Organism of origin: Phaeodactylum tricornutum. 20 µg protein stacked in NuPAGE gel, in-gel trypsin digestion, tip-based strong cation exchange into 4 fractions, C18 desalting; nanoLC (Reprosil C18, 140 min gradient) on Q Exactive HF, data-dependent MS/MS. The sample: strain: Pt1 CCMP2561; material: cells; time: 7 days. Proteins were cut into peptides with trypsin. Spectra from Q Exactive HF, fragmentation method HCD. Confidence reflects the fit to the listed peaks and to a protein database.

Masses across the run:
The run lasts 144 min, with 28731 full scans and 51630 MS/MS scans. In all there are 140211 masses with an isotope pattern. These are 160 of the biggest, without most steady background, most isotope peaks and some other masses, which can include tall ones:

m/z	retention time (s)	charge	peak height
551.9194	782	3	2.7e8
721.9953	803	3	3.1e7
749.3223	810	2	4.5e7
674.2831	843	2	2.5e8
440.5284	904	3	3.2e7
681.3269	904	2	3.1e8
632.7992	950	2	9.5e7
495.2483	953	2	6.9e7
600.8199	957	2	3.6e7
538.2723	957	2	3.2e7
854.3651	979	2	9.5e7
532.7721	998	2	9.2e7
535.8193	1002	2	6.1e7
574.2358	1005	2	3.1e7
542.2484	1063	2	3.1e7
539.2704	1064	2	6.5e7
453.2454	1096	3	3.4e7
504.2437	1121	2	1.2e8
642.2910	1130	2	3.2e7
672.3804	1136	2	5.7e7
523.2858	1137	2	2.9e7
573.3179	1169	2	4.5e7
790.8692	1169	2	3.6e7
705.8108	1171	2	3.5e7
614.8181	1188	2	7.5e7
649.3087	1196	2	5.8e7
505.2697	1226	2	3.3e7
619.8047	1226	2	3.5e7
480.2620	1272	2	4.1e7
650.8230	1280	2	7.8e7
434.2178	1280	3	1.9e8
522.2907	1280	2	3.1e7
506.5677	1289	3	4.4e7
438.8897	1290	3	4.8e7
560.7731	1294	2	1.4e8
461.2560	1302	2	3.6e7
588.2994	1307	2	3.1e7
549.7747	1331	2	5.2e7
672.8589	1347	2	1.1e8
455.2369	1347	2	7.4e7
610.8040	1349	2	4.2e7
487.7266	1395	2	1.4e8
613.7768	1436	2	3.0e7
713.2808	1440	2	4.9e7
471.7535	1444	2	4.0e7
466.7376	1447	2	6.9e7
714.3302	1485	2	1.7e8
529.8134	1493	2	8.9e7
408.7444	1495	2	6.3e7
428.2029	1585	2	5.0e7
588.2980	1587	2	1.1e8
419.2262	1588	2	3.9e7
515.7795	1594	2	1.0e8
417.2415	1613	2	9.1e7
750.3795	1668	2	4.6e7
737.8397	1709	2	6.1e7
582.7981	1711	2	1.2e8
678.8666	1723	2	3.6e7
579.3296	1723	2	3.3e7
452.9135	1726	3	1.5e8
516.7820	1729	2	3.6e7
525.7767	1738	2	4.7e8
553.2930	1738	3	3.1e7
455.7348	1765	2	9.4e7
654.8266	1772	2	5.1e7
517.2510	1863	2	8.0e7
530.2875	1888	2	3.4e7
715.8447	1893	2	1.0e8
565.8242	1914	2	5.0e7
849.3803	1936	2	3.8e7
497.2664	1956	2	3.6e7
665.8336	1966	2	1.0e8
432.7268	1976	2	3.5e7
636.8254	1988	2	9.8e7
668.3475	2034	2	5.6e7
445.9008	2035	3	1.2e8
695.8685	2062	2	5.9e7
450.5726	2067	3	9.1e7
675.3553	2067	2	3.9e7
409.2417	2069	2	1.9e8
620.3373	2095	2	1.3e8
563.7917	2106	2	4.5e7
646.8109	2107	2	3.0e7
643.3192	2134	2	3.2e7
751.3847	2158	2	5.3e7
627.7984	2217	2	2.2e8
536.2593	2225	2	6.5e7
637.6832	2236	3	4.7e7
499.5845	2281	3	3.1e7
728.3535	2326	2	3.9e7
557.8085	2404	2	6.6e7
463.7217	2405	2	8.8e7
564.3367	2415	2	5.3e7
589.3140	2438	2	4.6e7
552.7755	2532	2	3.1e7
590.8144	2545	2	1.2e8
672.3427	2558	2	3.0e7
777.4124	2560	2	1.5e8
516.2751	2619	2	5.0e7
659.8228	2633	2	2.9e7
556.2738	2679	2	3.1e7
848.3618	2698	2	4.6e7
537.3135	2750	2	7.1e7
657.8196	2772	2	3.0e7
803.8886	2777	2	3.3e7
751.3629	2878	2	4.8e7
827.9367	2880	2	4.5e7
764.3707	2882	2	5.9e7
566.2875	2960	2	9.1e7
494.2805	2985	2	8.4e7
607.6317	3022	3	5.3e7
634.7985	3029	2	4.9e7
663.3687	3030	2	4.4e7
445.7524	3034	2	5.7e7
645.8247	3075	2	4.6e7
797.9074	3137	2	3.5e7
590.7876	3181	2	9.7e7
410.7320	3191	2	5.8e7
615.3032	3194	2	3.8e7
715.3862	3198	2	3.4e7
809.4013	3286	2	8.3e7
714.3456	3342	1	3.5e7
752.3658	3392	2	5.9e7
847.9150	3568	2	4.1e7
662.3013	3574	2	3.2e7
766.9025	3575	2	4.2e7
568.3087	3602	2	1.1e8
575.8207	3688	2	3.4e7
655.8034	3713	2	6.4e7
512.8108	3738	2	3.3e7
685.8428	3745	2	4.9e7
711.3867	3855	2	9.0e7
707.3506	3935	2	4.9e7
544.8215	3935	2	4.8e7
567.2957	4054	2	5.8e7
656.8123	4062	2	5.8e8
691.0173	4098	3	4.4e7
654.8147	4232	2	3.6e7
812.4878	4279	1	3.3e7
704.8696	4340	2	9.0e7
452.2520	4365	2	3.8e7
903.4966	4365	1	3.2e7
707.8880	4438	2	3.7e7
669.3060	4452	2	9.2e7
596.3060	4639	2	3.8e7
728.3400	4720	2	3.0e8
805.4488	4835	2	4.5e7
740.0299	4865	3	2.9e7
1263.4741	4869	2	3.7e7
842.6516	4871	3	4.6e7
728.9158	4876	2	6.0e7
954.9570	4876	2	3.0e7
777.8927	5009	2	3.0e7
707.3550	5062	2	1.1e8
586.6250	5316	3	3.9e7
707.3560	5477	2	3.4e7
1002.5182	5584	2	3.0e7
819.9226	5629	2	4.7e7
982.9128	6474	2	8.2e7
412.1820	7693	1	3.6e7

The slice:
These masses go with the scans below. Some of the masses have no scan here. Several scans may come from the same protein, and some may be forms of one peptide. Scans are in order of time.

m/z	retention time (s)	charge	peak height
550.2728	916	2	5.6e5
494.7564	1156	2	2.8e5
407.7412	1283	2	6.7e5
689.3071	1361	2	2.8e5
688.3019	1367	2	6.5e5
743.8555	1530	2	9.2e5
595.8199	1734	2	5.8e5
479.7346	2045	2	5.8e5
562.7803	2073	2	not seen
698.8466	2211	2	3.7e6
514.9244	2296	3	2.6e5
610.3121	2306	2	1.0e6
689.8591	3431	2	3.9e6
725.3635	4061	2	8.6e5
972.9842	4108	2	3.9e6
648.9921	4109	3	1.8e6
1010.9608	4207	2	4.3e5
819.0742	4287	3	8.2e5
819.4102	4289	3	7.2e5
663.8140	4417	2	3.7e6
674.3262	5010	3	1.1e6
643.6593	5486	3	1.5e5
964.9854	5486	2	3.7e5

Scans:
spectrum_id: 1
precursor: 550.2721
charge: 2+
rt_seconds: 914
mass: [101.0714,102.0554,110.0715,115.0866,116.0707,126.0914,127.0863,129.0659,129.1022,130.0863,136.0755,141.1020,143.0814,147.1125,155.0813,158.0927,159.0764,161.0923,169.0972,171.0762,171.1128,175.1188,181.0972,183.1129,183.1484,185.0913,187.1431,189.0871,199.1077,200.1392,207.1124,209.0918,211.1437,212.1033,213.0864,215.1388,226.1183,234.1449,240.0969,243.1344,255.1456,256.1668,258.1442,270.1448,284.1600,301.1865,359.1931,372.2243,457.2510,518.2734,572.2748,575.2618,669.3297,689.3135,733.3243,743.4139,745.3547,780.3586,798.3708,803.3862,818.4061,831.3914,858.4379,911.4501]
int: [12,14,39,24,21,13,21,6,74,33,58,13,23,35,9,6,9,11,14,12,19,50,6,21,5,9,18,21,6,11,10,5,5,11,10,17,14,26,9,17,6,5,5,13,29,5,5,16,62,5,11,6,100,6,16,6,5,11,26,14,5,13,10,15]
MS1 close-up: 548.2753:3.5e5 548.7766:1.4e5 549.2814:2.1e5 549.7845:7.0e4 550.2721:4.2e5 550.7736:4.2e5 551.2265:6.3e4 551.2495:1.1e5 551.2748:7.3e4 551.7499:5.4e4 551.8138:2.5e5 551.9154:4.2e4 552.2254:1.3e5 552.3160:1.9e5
Explained peaks:
175.1188: y1+ +R
457.2510: y5+
572.2748: y6+ +D
669.3297: y7+ +P
798.3708: y8+ +E
911.4501: y9+ +I
189.0871: b2+ +ST
158.0927: y1-NH3+
255.1456: y2-NH3+
780.3586: y8-H2O+
171.0762: b2-H2O+
284.1600: b3-H2O+
161.0923: a2+
226.1183: internal AGP
102.0554: Imm-E
Candidate: STIEPDGAGPR 99%

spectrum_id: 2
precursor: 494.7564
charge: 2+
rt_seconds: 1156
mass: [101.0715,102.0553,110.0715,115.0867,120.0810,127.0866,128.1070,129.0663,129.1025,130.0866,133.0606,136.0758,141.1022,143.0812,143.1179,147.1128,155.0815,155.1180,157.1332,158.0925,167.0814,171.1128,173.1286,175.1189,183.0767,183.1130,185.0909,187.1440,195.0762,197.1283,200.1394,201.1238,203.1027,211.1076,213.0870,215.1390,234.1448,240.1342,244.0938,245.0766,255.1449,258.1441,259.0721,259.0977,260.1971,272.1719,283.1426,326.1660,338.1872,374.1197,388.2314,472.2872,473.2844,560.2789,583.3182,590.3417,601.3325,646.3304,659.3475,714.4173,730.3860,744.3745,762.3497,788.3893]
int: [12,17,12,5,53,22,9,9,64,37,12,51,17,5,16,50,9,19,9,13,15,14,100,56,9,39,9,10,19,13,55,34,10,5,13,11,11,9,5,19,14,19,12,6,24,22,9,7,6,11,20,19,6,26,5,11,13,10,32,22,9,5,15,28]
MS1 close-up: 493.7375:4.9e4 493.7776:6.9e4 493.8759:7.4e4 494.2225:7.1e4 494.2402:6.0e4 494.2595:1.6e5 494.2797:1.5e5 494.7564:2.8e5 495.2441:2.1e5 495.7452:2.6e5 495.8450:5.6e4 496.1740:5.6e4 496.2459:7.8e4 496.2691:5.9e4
Explained peaks:
175.1189: y1+ +R
388.2314: y3+ +NV
560.2789: y5+ +GD
659.3475: y6+ +V
788.3893: y7+ +E
201.1238: b2+ +SI
158.0925: y1-NH3+
183.1130: b2-H2O+
173.1286: a2+
102.0553: Imm-E
Candidate: SIEVGDNVR 98%

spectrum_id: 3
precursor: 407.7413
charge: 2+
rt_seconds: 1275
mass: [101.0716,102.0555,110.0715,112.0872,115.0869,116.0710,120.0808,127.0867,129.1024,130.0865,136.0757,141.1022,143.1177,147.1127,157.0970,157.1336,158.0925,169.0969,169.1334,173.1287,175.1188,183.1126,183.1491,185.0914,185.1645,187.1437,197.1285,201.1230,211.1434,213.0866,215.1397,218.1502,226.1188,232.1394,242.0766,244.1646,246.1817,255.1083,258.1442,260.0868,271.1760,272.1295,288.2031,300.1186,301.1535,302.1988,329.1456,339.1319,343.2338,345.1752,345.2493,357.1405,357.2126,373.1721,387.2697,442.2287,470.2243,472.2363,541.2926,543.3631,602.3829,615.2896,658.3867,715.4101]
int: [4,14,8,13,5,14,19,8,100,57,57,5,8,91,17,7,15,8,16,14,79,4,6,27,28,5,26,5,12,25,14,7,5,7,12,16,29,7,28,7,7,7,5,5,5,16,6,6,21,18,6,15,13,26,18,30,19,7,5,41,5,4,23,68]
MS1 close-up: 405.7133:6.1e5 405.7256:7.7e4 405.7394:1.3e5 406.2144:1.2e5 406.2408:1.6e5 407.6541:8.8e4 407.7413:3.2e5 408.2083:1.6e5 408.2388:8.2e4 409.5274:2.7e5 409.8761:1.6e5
Explained peaks:
175.1188: y1+ +R
288.2031: y2+ +I
387.2697: y3+ +V
543.3631: y5+ +GV
658.3867: y6+ +D
715.4101: y7+ +G
157.0970: b2+ +VG
329.1456: b4+ +DG
158.0925: y1-NH3+
271.1760: y2-NH3+
129.1024: a2+
301.1535: a4+
112.0872: Imm-R-NH3
Candidate: VGDGVVIR 99%

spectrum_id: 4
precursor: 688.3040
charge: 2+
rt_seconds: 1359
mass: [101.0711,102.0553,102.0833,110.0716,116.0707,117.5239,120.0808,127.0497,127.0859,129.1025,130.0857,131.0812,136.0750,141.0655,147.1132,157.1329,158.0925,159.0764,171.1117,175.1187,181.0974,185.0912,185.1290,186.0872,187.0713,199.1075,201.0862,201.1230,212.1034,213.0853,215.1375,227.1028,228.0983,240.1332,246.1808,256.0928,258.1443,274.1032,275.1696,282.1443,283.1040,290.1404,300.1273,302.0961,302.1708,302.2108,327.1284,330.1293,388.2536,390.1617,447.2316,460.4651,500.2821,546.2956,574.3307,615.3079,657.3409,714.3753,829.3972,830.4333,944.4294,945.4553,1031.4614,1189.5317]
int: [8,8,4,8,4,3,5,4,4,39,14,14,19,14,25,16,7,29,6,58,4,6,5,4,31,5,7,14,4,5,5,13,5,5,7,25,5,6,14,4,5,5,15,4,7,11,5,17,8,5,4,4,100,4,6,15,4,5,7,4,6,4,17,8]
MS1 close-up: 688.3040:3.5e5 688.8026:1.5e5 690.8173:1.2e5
Explained peaks:
175.1187: y1+ +R
500.2821: y4+ +PID
615.3079: y5+ +D
714.3753: y6+ +V
829.3972: y7+ +D
944.4294: y8+ +D
1031.4614: y9+ +S
1189.5317: y11+ +SA
187.0713: b2+ +GE
274.1032: b3+ +S
158.0925: y1-NH3+
256.0928: b3-H2O+
327.1284: b4-H2O+
159.0764: a2+
185.0912: internal DP-CO
213.0853: internal DP
330.1293: internal DDV
102.0553: Imm-E
Candidate: GESASDDVDPIDR 99%

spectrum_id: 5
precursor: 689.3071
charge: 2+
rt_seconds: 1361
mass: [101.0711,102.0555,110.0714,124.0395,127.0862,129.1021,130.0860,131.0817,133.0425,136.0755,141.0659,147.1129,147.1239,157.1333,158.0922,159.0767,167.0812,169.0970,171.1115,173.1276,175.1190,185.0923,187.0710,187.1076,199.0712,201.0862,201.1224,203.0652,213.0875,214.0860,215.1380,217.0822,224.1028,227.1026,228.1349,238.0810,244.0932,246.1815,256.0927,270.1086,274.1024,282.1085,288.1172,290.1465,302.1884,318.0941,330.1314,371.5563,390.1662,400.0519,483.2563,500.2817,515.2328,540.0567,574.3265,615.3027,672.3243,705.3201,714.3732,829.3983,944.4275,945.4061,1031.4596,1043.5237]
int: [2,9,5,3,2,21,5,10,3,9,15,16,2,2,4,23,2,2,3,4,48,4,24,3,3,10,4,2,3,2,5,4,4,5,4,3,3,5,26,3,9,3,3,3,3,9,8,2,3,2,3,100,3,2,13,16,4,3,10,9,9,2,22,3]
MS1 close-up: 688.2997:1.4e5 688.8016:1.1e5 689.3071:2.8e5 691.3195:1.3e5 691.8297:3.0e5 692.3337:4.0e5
Explained peaks:
175.1190: y1+ +R
290.1465: y2+ +D
500.2817: y4+ +PI
615.3027: y5+ +D
714.3732: y6+ +V
829.3983: y7+ +D
944.4275: y8+ +D
1031.4596: y9+ +S
187.0710: b2+ +GE
274.1024: b3+ +S
158.0922: y1-NH3+
483.2563: y4-NH3+
256.0927: b3-H2O+
159.0767: a2+
185.0923: internal DP-CO
199.0712: internal ES-H2O
203.0652: internal SD
213.0875: internal DP
217.0822: internal ES
270.1086: internal ESA-H2O
288.1172: internal ESA
318.0941: internal SDD
102.0555: Imm-E
Candidate: GESASDDVDPIDR as its M+2 isotope 99%

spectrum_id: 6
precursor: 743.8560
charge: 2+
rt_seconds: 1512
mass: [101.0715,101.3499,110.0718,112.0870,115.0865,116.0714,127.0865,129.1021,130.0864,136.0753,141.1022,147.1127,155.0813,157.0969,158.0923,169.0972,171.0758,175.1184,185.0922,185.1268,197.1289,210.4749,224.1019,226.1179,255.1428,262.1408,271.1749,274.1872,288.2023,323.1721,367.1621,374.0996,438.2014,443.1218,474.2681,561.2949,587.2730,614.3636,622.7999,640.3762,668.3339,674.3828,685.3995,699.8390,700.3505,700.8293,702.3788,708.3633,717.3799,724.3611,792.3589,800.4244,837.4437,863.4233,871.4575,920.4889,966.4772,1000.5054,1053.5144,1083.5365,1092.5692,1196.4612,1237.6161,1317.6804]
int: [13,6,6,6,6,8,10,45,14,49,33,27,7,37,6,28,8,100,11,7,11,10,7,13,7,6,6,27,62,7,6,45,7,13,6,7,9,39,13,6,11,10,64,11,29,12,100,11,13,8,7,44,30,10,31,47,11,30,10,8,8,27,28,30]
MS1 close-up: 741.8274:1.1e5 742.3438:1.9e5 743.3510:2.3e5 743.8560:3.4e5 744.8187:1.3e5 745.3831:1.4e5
Explained peaks:
175.1184: y1+ +R
614.3636: y6+
685.3995: y7+ +A
800.4244: y8+ +D
871.4575: y9+ +A
1000.5054: y10+ +E
622.7999: y12++ +PM(+15.99)
699.8390: y14++ +PG
185.0922: b2+ +SP
158.0923: y1-NH3+
1083.5365: y11-CH4SO+
1237.6161: y13-CH4SO+
224.1019: b3-H2O+
157.0969: a2+
226.1179: internal AGP
112.0870: Imm-R-NH3
Candidate: SPGPM(+15.99)EADAGPLATR as its M+1 isotope 99%

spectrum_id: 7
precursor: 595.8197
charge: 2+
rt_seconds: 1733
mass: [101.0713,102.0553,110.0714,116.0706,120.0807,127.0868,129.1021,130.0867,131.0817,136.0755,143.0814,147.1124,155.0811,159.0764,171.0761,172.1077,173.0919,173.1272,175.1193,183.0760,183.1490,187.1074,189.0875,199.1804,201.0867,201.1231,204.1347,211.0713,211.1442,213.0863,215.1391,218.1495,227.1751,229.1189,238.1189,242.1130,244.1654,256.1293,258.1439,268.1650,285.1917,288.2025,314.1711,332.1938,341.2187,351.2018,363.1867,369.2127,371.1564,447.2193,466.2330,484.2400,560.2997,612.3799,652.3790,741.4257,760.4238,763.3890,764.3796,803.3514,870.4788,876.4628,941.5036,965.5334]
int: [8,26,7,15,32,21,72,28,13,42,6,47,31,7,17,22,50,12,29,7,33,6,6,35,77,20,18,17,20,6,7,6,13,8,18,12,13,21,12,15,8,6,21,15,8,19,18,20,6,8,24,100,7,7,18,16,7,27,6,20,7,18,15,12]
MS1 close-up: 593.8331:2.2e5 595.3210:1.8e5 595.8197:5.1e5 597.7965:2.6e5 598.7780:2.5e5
Explained peaks:
147.1124: y1+ +K
363.1867: y3+ +SE
763.3890: y7+
876.4628: y8+ +I
201.0867: b2+ +AE
314.1711: b3+ +I
129.1021: y1-H2O+
130.0867: y1-NH3+
258.1439: y2-H2O+
183.0760: b2-H2O+
173.0919: a2+
102.0553: Imm-E
Candidate: AEIIATEVSEK as its M+1 isotope 99%

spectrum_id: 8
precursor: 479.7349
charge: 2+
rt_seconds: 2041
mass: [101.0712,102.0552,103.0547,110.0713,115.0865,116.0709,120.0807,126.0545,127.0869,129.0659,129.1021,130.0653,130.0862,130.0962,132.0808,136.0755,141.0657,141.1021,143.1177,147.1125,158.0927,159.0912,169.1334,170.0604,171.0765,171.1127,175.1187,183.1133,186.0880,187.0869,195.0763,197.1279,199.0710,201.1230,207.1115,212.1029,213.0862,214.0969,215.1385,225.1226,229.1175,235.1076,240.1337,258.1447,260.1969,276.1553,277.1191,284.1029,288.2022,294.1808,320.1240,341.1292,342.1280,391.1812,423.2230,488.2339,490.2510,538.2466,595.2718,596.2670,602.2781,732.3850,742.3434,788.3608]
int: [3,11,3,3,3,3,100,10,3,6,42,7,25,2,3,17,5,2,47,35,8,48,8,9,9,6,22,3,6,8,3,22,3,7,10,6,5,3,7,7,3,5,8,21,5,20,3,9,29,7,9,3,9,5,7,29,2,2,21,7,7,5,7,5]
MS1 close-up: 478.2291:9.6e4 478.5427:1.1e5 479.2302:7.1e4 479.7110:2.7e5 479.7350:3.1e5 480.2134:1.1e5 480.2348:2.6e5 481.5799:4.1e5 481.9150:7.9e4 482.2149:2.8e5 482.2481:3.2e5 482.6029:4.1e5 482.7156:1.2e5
Explained peaks:
147.1125: y1+ +K
276.1553: y2+ +E
391.1812: y3+ +D
488.2339: y4+ +P
602.2781: y5+ +N
788.3608: y6+ +W
171.1127: b2+ +GL
129.1021: y1-H2O+
130.0862: y1-NH3+
258.1447: y2-H2O+
143.1177: a2+
342.1280: internal PDE
102.0552: Imm-E
159.0912: Imm-W
Candidate: GLWNPDEK 99%
Looks chimeric with: ESFGDFEK (2+), giving y3+ 423.2230, y4+ 538.2466, y5+ 595.2718, y6+ 742.3434

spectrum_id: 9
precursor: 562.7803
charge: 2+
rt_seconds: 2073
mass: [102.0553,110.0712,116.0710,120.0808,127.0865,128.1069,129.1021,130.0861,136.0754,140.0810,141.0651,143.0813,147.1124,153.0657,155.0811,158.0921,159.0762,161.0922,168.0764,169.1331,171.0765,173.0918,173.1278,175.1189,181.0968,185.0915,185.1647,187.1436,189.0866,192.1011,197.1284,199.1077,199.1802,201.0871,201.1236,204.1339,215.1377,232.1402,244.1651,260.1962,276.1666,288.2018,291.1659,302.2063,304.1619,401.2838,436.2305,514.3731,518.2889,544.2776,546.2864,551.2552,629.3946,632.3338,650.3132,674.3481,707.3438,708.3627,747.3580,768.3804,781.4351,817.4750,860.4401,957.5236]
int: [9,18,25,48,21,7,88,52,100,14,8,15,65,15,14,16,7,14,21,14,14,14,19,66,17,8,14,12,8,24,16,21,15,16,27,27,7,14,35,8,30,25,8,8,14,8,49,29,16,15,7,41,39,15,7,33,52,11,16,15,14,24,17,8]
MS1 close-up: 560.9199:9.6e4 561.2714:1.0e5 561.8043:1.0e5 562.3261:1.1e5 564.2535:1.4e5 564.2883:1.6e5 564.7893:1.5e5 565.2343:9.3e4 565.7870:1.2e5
Explained peaks:
175.1189: y1+ +R
276.1666: y2+ +T
518.2889: y4+ +LE
632.3338: y5+ +N
747.3580: y6+ +D
860.4401: y7+ +I
158.0921: y1-NH3+
102.0553: Imm-E
136.0754: Imm-Y
Candidate: YTIDNLETR 90%

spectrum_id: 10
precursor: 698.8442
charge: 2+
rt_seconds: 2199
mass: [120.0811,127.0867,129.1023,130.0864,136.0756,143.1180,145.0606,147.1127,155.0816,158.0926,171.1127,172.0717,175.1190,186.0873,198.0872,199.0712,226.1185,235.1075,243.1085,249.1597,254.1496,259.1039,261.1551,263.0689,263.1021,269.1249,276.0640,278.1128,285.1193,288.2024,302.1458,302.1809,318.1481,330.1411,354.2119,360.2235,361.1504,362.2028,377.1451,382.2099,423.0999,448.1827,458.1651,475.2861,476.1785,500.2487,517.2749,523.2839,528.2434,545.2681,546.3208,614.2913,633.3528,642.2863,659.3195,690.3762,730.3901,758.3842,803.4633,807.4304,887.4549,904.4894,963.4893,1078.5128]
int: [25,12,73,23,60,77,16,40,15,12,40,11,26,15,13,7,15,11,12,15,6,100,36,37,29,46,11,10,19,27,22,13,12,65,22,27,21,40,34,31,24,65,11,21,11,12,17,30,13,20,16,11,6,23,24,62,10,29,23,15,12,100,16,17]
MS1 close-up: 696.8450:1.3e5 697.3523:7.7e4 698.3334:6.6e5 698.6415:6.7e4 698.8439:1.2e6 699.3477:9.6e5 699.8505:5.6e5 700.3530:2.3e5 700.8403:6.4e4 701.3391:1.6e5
Explained peaks:
147.1127: y1+ +K
360.2235: y3+ +NV
523.2839: y4+ +Y
807.4304: y7+ +GNL
904.4894: y8+ +P
145.0606: b2+ +SG
259.1039: b3+ +N
330.1411: b4+ +A
129.1023: y1-H2O+
130.0864: y1-NH3+
887.4549: y8-NH3+
476.1785: b5-NH3+
302.1458: a4+
243.1085: internal GNA
269.1249: internal PGN
382.2099: internal PGNL
545.2681: internal PGNLY
136.0756: Imm-Y
Candidate: SGNAYPGNLYNVK 99%

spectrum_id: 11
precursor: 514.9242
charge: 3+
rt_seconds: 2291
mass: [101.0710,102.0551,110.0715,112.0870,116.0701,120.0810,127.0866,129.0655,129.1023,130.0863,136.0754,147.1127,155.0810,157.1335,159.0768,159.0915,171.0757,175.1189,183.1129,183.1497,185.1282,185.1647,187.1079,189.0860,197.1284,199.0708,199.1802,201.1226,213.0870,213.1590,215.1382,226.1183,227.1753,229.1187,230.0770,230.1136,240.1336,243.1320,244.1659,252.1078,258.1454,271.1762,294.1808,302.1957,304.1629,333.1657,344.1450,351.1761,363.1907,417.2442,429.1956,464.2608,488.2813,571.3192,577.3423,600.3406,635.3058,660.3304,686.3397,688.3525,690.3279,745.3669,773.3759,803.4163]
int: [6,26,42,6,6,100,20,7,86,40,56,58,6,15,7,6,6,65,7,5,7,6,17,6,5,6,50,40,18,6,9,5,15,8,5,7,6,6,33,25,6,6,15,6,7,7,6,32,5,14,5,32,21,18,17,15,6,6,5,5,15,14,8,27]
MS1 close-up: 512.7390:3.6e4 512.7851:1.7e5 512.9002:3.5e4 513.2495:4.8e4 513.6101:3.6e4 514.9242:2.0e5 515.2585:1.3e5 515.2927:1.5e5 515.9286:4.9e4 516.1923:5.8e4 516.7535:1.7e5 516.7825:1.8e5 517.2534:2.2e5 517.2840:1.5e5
Explained peaks:
175.1189: y1+ +R
304.1629: y2+ +E
417.2442: y3+ +L
488.2813: y4+ +A
252.1078: b2+ +HN
351.1761: b3+ +V
464.2608: b4+ +L
577.3423: b5+ +L
571.3192: y5-CH4SO+
686.3397: y6-CH4SO+
773.3759: y7-CH4SO+
333.1657: b3-H2O+
102.0551: Imm-E
110.0715: Imm-H
112.0870: Imm-R-NH3
Candidate: HNVLLESDM(+15.99)ALER 99%

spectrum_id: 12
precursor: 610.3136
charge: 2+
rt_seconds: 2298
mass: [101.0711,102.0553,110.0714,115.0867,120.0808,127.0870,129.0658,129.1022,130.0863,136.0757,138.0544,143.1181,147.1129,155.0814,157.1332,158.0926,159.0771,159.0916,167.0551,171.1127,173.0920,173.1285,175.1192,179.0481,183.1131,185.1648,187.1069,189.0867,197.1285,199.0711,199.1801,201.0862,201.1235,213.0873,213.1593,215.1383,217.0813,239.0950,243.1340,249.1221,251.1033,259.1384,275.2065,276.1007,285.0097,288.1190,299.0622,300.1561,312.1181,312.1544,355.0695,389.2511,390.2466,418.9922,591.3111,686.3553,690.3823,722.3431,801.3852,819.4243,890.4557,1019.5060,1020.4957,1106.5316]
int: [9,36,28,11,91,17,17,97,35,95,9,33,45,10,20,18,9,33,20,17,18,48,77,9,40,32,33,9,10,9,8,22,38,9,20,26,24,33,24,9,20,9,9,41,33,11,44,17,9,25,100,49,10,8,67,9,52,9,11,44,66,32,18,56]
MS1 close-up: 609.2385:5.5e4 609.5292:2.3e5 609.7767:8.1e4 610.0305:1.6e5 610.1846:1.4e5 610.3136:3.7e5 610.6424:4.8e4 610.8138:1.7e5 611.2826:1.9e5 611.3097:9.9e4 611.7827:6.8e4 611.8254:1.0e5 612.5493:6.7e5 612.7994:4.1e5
Explained peaks:
175.1192: y1+ +R
389.2511: y3+ +LT
591.3111: y5+ +SD
690.3823: y6+ +V
819.4243: y7+ +E
890.4557: y8+ +A
1019.5060: y9+ +E
1106.5316: y10+ +S
201.1235: b2+ +IS
158.0926: y1-NH3+
259.1384: y2-NH3+
183.1131: b2-H2O+
312.1544: b3-H2O+
173.1285: a2+
288.1190: internal SEA
300.1561: internal AEV
102.0553: Imm-E
Candidate: ISEAEVSDLTR 99%

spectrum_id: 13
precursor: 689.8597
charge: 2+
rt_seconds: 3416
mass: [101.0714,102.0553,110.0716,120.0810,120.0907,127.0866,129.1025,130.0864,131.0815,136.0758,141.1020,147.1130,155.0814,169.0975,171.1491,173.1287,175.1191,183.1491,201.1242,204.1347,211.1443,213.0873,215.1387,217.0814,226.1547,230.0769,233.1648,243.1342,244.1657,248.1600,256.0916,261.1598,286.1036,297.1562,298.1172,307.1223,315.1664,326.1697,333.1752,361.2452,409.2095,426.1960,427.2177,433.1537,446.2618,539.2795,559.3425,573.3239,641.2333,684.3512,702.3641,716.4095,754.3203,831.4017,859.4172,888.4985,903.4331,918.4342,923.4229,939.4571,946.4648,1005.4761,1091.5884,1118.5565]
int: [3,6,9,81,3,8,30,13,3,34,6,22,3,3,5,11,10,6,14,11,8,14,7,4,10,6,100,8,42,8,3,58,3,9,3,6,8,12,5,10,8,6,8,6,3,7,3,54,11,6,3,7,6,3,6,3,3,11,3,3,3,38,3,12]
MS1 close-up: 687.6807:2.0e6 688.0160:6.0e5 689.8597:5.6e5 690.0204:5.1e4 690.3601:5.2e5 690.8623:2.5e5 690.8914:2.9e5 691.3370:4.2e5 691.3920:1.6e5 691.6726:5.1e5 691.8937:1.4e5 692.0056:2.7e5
Explained peaks:
147.1130: y1+ +K
248.1600: y2+ +T
361.2452: y3+ +L
573.3239: y5+ +PD
702.3641: y6+ +E
831.4017: y7+ +E
918.4342: y8+ +S
1005.4761: y9+ +S
1118.5565: y10+ +I
261.1598: b2+ +LF
903.4331: b8+
129.1025: y1-H2O+
130.0864: y1-NH3+
684.3512: y6-H2O+
233.1648: a2+
173.1287: internal IS-CO
201.1242: internal IS
213.0873: internal PD
215.1387: internal LT
217.0814: internal SE
326.1697: internal PDL
427.2177: internal PDLT
433.1537: internal SSEE
102.0553: Imm-E
120.0810: Imm-F
Candidate: LFISSEEPDLTK 99%

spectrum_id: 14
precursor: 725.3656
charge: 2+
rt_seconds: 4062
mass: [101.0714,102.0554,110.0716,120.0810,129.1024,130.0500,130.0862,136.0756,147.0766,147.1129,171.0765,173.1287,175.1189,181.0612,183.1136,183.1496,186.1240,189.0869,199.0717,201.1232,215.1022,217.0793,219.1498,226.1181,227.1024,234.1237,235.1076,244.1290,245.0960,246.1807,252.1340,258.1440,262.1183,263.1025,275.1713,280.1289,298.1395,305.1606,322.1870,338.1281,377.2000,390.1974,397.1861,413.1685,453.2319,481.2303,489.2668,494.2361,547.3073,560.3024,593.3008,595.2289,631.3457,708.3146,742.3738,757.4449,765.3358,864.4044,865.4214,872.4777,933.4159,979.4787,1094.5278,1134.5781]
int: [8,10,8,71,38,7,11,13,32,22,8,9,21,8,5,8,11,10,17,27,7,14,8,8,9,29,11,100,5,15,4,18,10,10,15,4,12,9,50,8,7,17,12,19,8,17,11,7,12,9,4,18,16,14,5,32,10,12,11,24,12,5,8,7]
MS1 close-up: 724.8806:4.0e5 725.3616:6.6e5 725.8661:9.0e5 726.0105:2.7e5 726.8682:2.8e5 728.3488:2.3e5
Explained peaks:
147.1129: y1+ +K
275.1713: y2+ +Q
390.1974: y3+ +D
489.2668: y4+ +V
560.3024: y5+ +A
631.3457: y6+ +A
872.4777: y8+ +LQ
1134.5781: y10+ +DF
217.0793: b2+ +ES
129.1024: y1-H2O+
130.0862: y1-NH3+
258.1440: y2-NH3+
742.3738: y7-NH3+
199.0717: b2-H2O+
298.1395: b3-H2O+
413.1685: b4-H2O+
102.0554: a1+
189.0869: a2+
101.0714: Imm-Q
120.0810: Imm-F
Candidate: ESVDFLQAAVDQK 99%

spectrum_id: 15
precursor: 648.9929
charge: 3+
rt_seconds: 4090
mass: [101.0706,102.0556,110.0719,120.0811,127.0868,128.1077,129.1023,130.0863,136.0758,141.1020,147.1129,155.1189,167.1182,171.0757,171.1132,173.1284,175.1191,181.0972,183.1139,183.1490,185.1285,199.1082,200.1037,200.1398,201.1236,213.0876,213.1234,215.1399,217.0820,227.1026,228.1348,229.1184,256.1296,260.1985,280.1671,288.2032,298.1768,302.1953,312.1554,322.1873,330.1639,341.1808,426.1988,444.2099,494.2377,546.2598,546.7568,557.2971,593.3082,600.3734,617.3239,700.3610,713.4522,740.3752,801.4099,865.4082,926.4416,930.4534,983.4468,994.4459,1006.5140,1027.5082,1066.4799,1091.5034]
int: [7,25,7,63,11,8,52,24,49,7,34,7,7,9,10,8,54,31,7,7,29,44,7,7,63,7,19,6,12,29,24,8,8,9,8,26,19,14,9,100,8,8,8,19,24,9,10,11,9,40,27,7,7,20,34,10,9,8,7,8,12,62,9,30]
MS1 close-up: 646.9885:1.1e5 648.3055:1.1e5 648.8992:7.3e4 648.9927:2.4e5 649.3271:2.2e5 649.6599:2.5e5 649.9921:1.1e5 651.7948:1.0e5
Explained peaks:
175.1191: y1+ +R
288.2032: y2+ +I
617.3239: y5+ +AEE
865.4082: y7+ +TM(+15.99)
994.4459: y8+ +E
1091.5034: y9+ +P
546.2598: y9++
217.0820: b2+ +TD
330.1639: b3+ +L
444.2099: b4+ +N
557.2971: b5+ +L
700.3610: y6-CH4SO+
801.4099: y7-CH4SO+
930.4534: y8-CH4SO+
1027.5082: y9-CH4SO+
312.1554: b3-H2O+
426.1988: b4-H2O+
102.0556: Imm-E
546.7568: y9++ isotope
Candidate: TDLNLPTVPETM(+15.99)AEEIR 99%

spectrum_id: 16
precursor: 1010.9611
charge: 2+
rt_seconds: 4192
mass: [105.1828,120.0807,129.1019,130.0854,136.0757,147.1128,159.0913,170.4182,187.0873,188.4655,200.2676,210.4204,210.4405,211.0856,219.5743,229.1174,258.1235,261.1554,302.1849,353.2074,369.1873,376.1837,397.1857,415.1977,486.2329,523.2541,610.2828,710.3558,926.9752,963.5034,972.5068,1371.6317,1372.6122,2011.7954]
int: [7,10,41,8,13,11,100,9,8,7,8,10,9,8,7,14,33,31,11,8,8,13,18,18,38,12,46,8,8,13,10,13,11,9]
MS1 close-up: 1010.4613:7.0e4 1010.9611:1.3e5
Explained peaks:
147.1128: y1+ +K
261.1554: y3+ +GG
376.1837: y4+ +D
523.2541: y5+ +F
610.2828: y6+ +S
229.1174: b2+ +EV
415.1977: b3+ +W
486.2329: b4+ +A
129.1019: y1-H2O+
130.0854: y1-NH3+
397.1857: b3-H2O+
258.1235: internal WA
120.0807: Imm-F
136.0757: Imm-Y
159.0913: Imm-W
Candidate: EVWAVGGSNTM(+15.99)YVSFDGGK as its M+1 isotope 90%

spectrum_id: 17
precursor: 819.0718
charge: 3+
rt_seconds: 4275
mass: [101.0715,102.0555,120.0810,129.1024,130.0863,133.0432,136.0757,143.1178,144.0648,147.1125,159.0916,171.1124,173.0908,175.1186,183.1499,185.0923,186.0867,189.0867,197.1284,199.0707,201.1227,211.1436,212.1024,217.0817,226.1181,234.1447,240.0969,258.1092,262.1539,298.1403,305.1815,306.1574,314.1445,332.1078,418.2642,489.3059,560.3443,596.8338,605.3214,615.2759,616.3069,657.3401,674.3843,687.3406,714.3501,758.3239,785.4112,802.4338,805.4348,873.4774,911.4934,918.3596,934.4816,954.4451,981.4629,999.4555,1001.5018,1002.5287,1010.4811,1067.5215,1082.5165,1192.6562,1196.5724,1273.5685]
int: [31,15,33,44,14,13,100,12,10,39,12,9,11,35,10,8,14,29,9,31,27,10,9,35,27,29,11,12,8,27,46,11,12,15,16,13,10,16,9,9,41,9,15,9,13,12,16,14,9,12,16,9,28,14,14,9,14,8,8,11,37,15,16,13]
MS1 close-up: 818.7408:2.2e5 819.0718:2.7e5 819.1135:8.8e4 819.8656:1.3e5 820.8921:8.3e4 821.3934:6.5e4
Explained peaks:
147.1125: y1+ +K
234.1447: y2+ +S
305.1815: y3+ +A
418.2642: y4+ +I
489.3059: y5+ +A
560.3443: y6+ +A
674.3843: y7+ +N
802.4338: y8+ +Q
873.4774: y9+ +A
1002.5287: y10+ +Q(+0.98)
217.0817: b2+ +DT
954.4451: b9+
1067.5215: b10+ +L
1196.5724: b11+ +E
129.1024: y1-H2O+
130.0863: y1-NH3+
201.1227: y4-NH3++
785.4112: y8-NH3+
199.0707: b2-H2O+
298.1403: b3-H2O+
1010.4811: b19-H2O++
189.0867: a2+
314.1445: internal AQN
101.0715: Imm-Q
102.0555: Imm-E
Candidate: DTVTALSHELEQEQ(+0.98)AQNAAIASK 60% / DTVTALSHELEQEQAQNAAIASK as its M+1 isotope 20% / DTVTALSHELEQ(+0.98)EQAQNAAIASK 10%
The extra dalton could be deamidation or an isotope peak.

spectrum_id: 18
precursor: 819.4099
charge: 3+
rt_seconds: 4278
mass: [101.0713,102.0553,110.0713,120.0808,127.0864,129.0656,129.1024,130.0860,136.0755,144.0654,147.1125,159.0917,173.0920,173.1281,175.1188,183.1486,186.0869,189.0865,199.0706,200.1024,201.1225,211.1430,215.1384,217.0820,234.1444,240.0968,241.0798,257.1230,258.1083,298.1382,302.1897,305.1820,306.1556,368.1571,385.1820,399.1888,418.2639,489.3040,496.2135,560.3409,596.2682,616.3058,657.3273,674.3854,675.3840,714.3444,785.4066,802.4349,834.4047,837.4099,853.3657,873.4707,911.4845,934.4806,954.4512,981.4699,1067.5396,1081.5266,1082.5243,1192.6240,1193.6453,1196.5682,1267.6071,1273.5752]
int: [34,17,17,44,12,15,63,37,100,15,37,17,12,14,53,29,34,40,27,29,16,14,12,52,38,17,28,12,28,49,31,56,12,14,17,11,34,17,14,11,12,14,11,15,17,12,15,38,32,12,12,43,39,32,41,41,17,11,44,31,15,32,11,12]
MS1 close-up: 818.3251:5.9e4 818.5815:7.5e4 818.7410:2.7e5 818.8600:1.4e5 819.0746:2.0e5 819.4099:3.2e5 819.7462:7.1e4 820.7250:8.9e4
Explained peaks:
147.1125: y1+ +K
234.1444: y2+ +S
305.1820: y3+ +A
418.2639: y4+ +I
489.3040: y5+ +A
560.3409: y6+ +A
674.3854: y7+ +N
802.4349: y8+ +Q
873.4707: y9+ +A
217.0820: b2+ +DT
954.4512: b9+
1067.5396: b10+ +L
1196.5682: b11+ +E
129.1024: y1-H2O+
130.0860: y1-NH3+
201.1225: y4-NH3++
785.4066: y8-NH3+
199.0706: b2-H2O+
298.1382: b3-H2O+
399.1888: b4-H2O+
189.0865: a2+
257.1230: internal NAA
385.1820: internal AQNA
101.0713: Imm-Q
102.0553: Imm-E
110.0713: Imm-H
675.3840: y7+ isotope
Candidate: DTVTALSHELEQEQAQNAAIASK as its M+2 isotope 98%

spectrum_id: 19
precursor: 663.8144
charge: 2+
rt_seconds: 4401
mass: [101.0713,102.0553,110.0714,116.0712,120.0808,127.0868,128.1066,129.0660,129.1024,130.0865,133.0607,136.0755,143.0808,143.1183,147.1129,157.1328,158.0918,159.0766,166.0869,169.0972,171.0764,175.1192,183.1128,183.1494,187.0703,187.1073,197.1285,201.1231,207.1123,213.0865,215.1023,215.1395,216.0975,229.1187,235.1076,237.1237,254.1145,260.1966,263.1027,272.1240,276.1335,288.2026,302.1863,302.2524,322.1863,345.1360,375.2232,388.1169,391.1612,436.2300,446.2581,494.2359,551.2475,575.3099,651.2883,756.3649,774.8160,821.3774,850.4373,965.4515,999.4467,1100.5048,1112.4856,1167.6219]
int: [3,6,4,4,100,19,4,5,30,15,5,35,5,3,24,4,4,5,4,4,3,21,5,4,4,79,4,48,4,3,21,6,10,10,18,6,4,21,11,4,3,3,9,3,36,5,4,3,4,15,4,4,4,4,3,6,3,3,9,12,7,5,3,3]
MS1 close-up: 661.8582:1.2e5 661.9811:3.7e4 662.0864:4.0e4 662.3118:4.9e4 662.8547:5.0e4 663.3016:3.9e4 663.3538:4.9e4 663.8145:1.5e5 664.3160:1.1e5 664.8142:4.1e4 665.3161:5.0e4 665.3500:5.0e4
Explained peaks:
147.1129: y1+ +K
260.1966: y2+ +I
375.2232: y3+ +D
446.2581: y4+ +A
575.3099: y5+ +E
850.4373: y7+ +FQ
965.4515: y8+ +D
215.1023: b2+ +DV
129.1024: y1-H2O+
130.0865: y1-NH3+
187.1073: a2+
159.0766: internal AD-CO
187.0703: internal AD
201.1231: internal DI-CO
229.1187: internal DI
235.1076: internal FD-CO
263.1027: internal FD
276.1335: internal FQ
391.1612: internal DFQ
101.0713: Imm-Q
102.0553: Imm-E
120.0808: Imm-F
Candidate: DVFDFQEADIK 99%

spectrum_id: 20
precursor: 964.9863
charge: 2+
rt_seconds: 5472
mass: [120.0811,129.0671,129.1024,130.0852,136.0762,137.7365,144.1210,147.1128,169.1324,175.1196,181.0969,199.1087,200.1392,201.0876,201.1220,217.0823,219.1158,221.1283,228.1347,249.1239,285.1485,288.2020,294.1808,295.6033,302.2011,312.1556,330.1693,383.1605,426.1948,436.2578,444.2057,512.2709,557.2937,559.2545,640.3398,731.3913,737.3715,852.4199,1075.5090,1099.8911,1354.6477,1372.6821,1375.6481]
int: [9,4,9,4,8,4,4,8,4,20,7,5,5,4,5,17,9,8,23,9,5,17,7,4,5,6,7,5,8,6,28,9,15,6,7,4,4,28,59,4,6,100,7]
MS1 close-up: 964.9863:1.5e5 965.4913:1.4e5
Relative to scan 15, this peptide measures about 16.00 Da lighter. Recurring here: that scan's b2+, b3+, b4+, b5+, y1+ and y2+. Shifted by that mass: that scan's y9+ to 1075.5090.
Explained peaks:
175.1196: y1+ +R
288.2020: y2+ +I
1075.5090: y9+
1372.6821: y12+ +PTV
217.0823: b2+ +TD
330.1693: b3+ +L
444.2057: b4+ +N
557.2937: b5+ +L
312.1556: b3-H2O+
426.1948: b4-H2O+
181.0969: internal PT-H2O
199.1087: internal PT
200.1392: internal LN-CO
201.0876: internal AE
201.1220: internal TV
228.1347: internal LN
Candidate: TDLNLPTVPETMAEEIR 90%

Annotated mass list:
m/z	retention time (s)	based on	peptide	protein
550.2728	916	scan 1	STIEPDGAGPR	Uncharacterized protein (A0A8J9T3A8)
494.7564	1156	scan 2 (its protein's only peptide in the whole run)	SIEVGDNVR	Transmembrane protein (B7G1T9) (rests on one peptide)
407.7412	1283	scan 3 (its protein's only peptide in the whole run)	VGDGVVIR	Alpha-mannosidase (B5Y3K7) (rests on one peptide)
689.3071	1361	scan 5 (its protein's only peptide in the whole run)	GESASDDVDPIDR as its M+2 isotope	SnoaL-like domain-containing protein (B7G0N2) (rests on one peptide)
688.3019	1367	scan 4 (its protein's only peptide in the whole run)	GESASDDVDPIDR	SnoaL-like domain-containing protein (B7G0N2) (rests on one peptide)
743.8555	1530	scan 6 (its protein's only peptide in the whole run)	SPGPM(+15.99)EADAGPLATR as its M+1 isotope	Succinate dehydrogenase [ubiquinone] cytochrome b small subunit (A0A8J9T6V0) (rests on one peptide)
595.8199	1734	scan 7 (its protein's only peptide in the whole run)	AEIIATEVSEK as its M+1 isotope	SnoaL-like domain-containing protein (B7G0N2) (rests on one peptide)
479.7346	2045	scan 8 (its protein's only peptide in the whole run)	GLWNPDEK	Succinate dehydrogenase [ubiquinone] cytochrome b small subunit (A0A8J9T6V0) (rests on one peptide)
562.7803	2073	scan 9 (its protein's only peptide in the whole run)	YTIDNLETR	SPX domain-containing protein (A0A8J9TLM3) (rests on one peptide)
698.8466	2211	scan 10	SGNAYPGNLYNVK	Photosynthesis system II assembly factor Ycf48/Hcf136-like domain-containing protein (A0A8J9SFF9)
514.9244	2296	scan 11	HNVLLESDM(+15.99)ALER	Uncharacterized protein (A0A8J9T3A8)
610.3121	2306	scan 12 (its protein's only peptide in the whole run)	ISEAEVSDLTR	Uncharacterized protein (A0A8J9X1S2) (rests on one peptide)
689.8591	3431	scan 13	LFISSEEPDLTK	Photosynthesis system II assembly factor Ycf48/Hcf136-like domain-containing protein (A0A8J9SFF9)
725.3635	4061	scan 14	ESVDFLQAAVDQK	Uncharacterized protein (A0A8J9T3A8)
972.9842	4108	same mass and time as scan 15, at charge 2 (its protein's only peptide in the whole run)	TDLNLPTVPETM(+15.99)AEEIR	Eukaryotic translation initiation factor 5A (B7FR46) (rests on one peptide)
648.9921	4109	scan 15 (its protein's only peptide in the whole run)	TDLNLPTVPETM(+15.99)AEEIR	Eukaryotic translation initiation factor 5A (B7FR46) (rests on one peptide)
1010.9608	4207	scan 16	EVWAVGGSNTM(+15.99)YVSFDGGK as its M+1 isotope	Photosynthesis system II assembly factor Ycf48/Hcf136-like domain-containing protein (A0A8J9SFF9)
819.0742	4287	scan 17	DTVTALSHELEQEQ(+0.98)AQNAAIASK (uncertain)	Uncharacterized protein (A0A8J9T3A8)
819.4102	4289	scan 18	DTVTALSHELEQEQAQNAAIASK as its M+2 isotope	Uncharacterized protein (A0A8J9T3A8)
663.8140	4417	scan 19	DVFDFQEADIK	Photosynthesis system II assembly factor Ycf48/Hcf136-like domain-containing protein (A0A8J9SFF9)
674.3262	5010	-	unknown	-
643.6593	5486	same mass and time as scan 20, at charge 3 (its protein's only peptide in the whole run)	TDLNLPTVPETMAEEIR	Eukaryotic translation initiation factor 5A (B7FR46) (rests on one peptide)
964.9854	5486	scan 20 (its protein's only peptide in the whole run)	TDLNLPTVPETMAEEIR	Eukaryotic translation initiation factor 5A (B7FR46) (rests on one peptide)

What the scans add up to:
- Scans 1, 11, 14, 17 and 18: 4 peptides of Uncharacterized protein (PTTT1_LOCUS41566, A0A8J9T3A8). These scans cover residues 191-203, 385-407, 436-448 and 521-531 of its 539 residues.
- Scans 4, 5 and 7: 2 peptides of SnoaL-like domain-containing protein (PHATRDRAFT_36197, B7G0N2). These scans cover residues 63-75 and 150-160 of its 265 residues.
- Scans 6 and 8: 2 peptides of Succinate dehydrogenase [ubiquinone] cytochrome b small subunit (PTTT1_LOCUS25552, A0A8J9T6V0). These scans cover residues 24-38 and 137-144 of its 155 residues.
- Scans 10, 13, 16 and 19: 4 peptides of Photosynthesis system II assembly factor Ycf48/Hcf136-like domain-containing protein (PTTT1_LOCUS40653, A0A8J9SFF9). These scans cover residues 310-332, 348-366 and 373-385 of its 408 residues.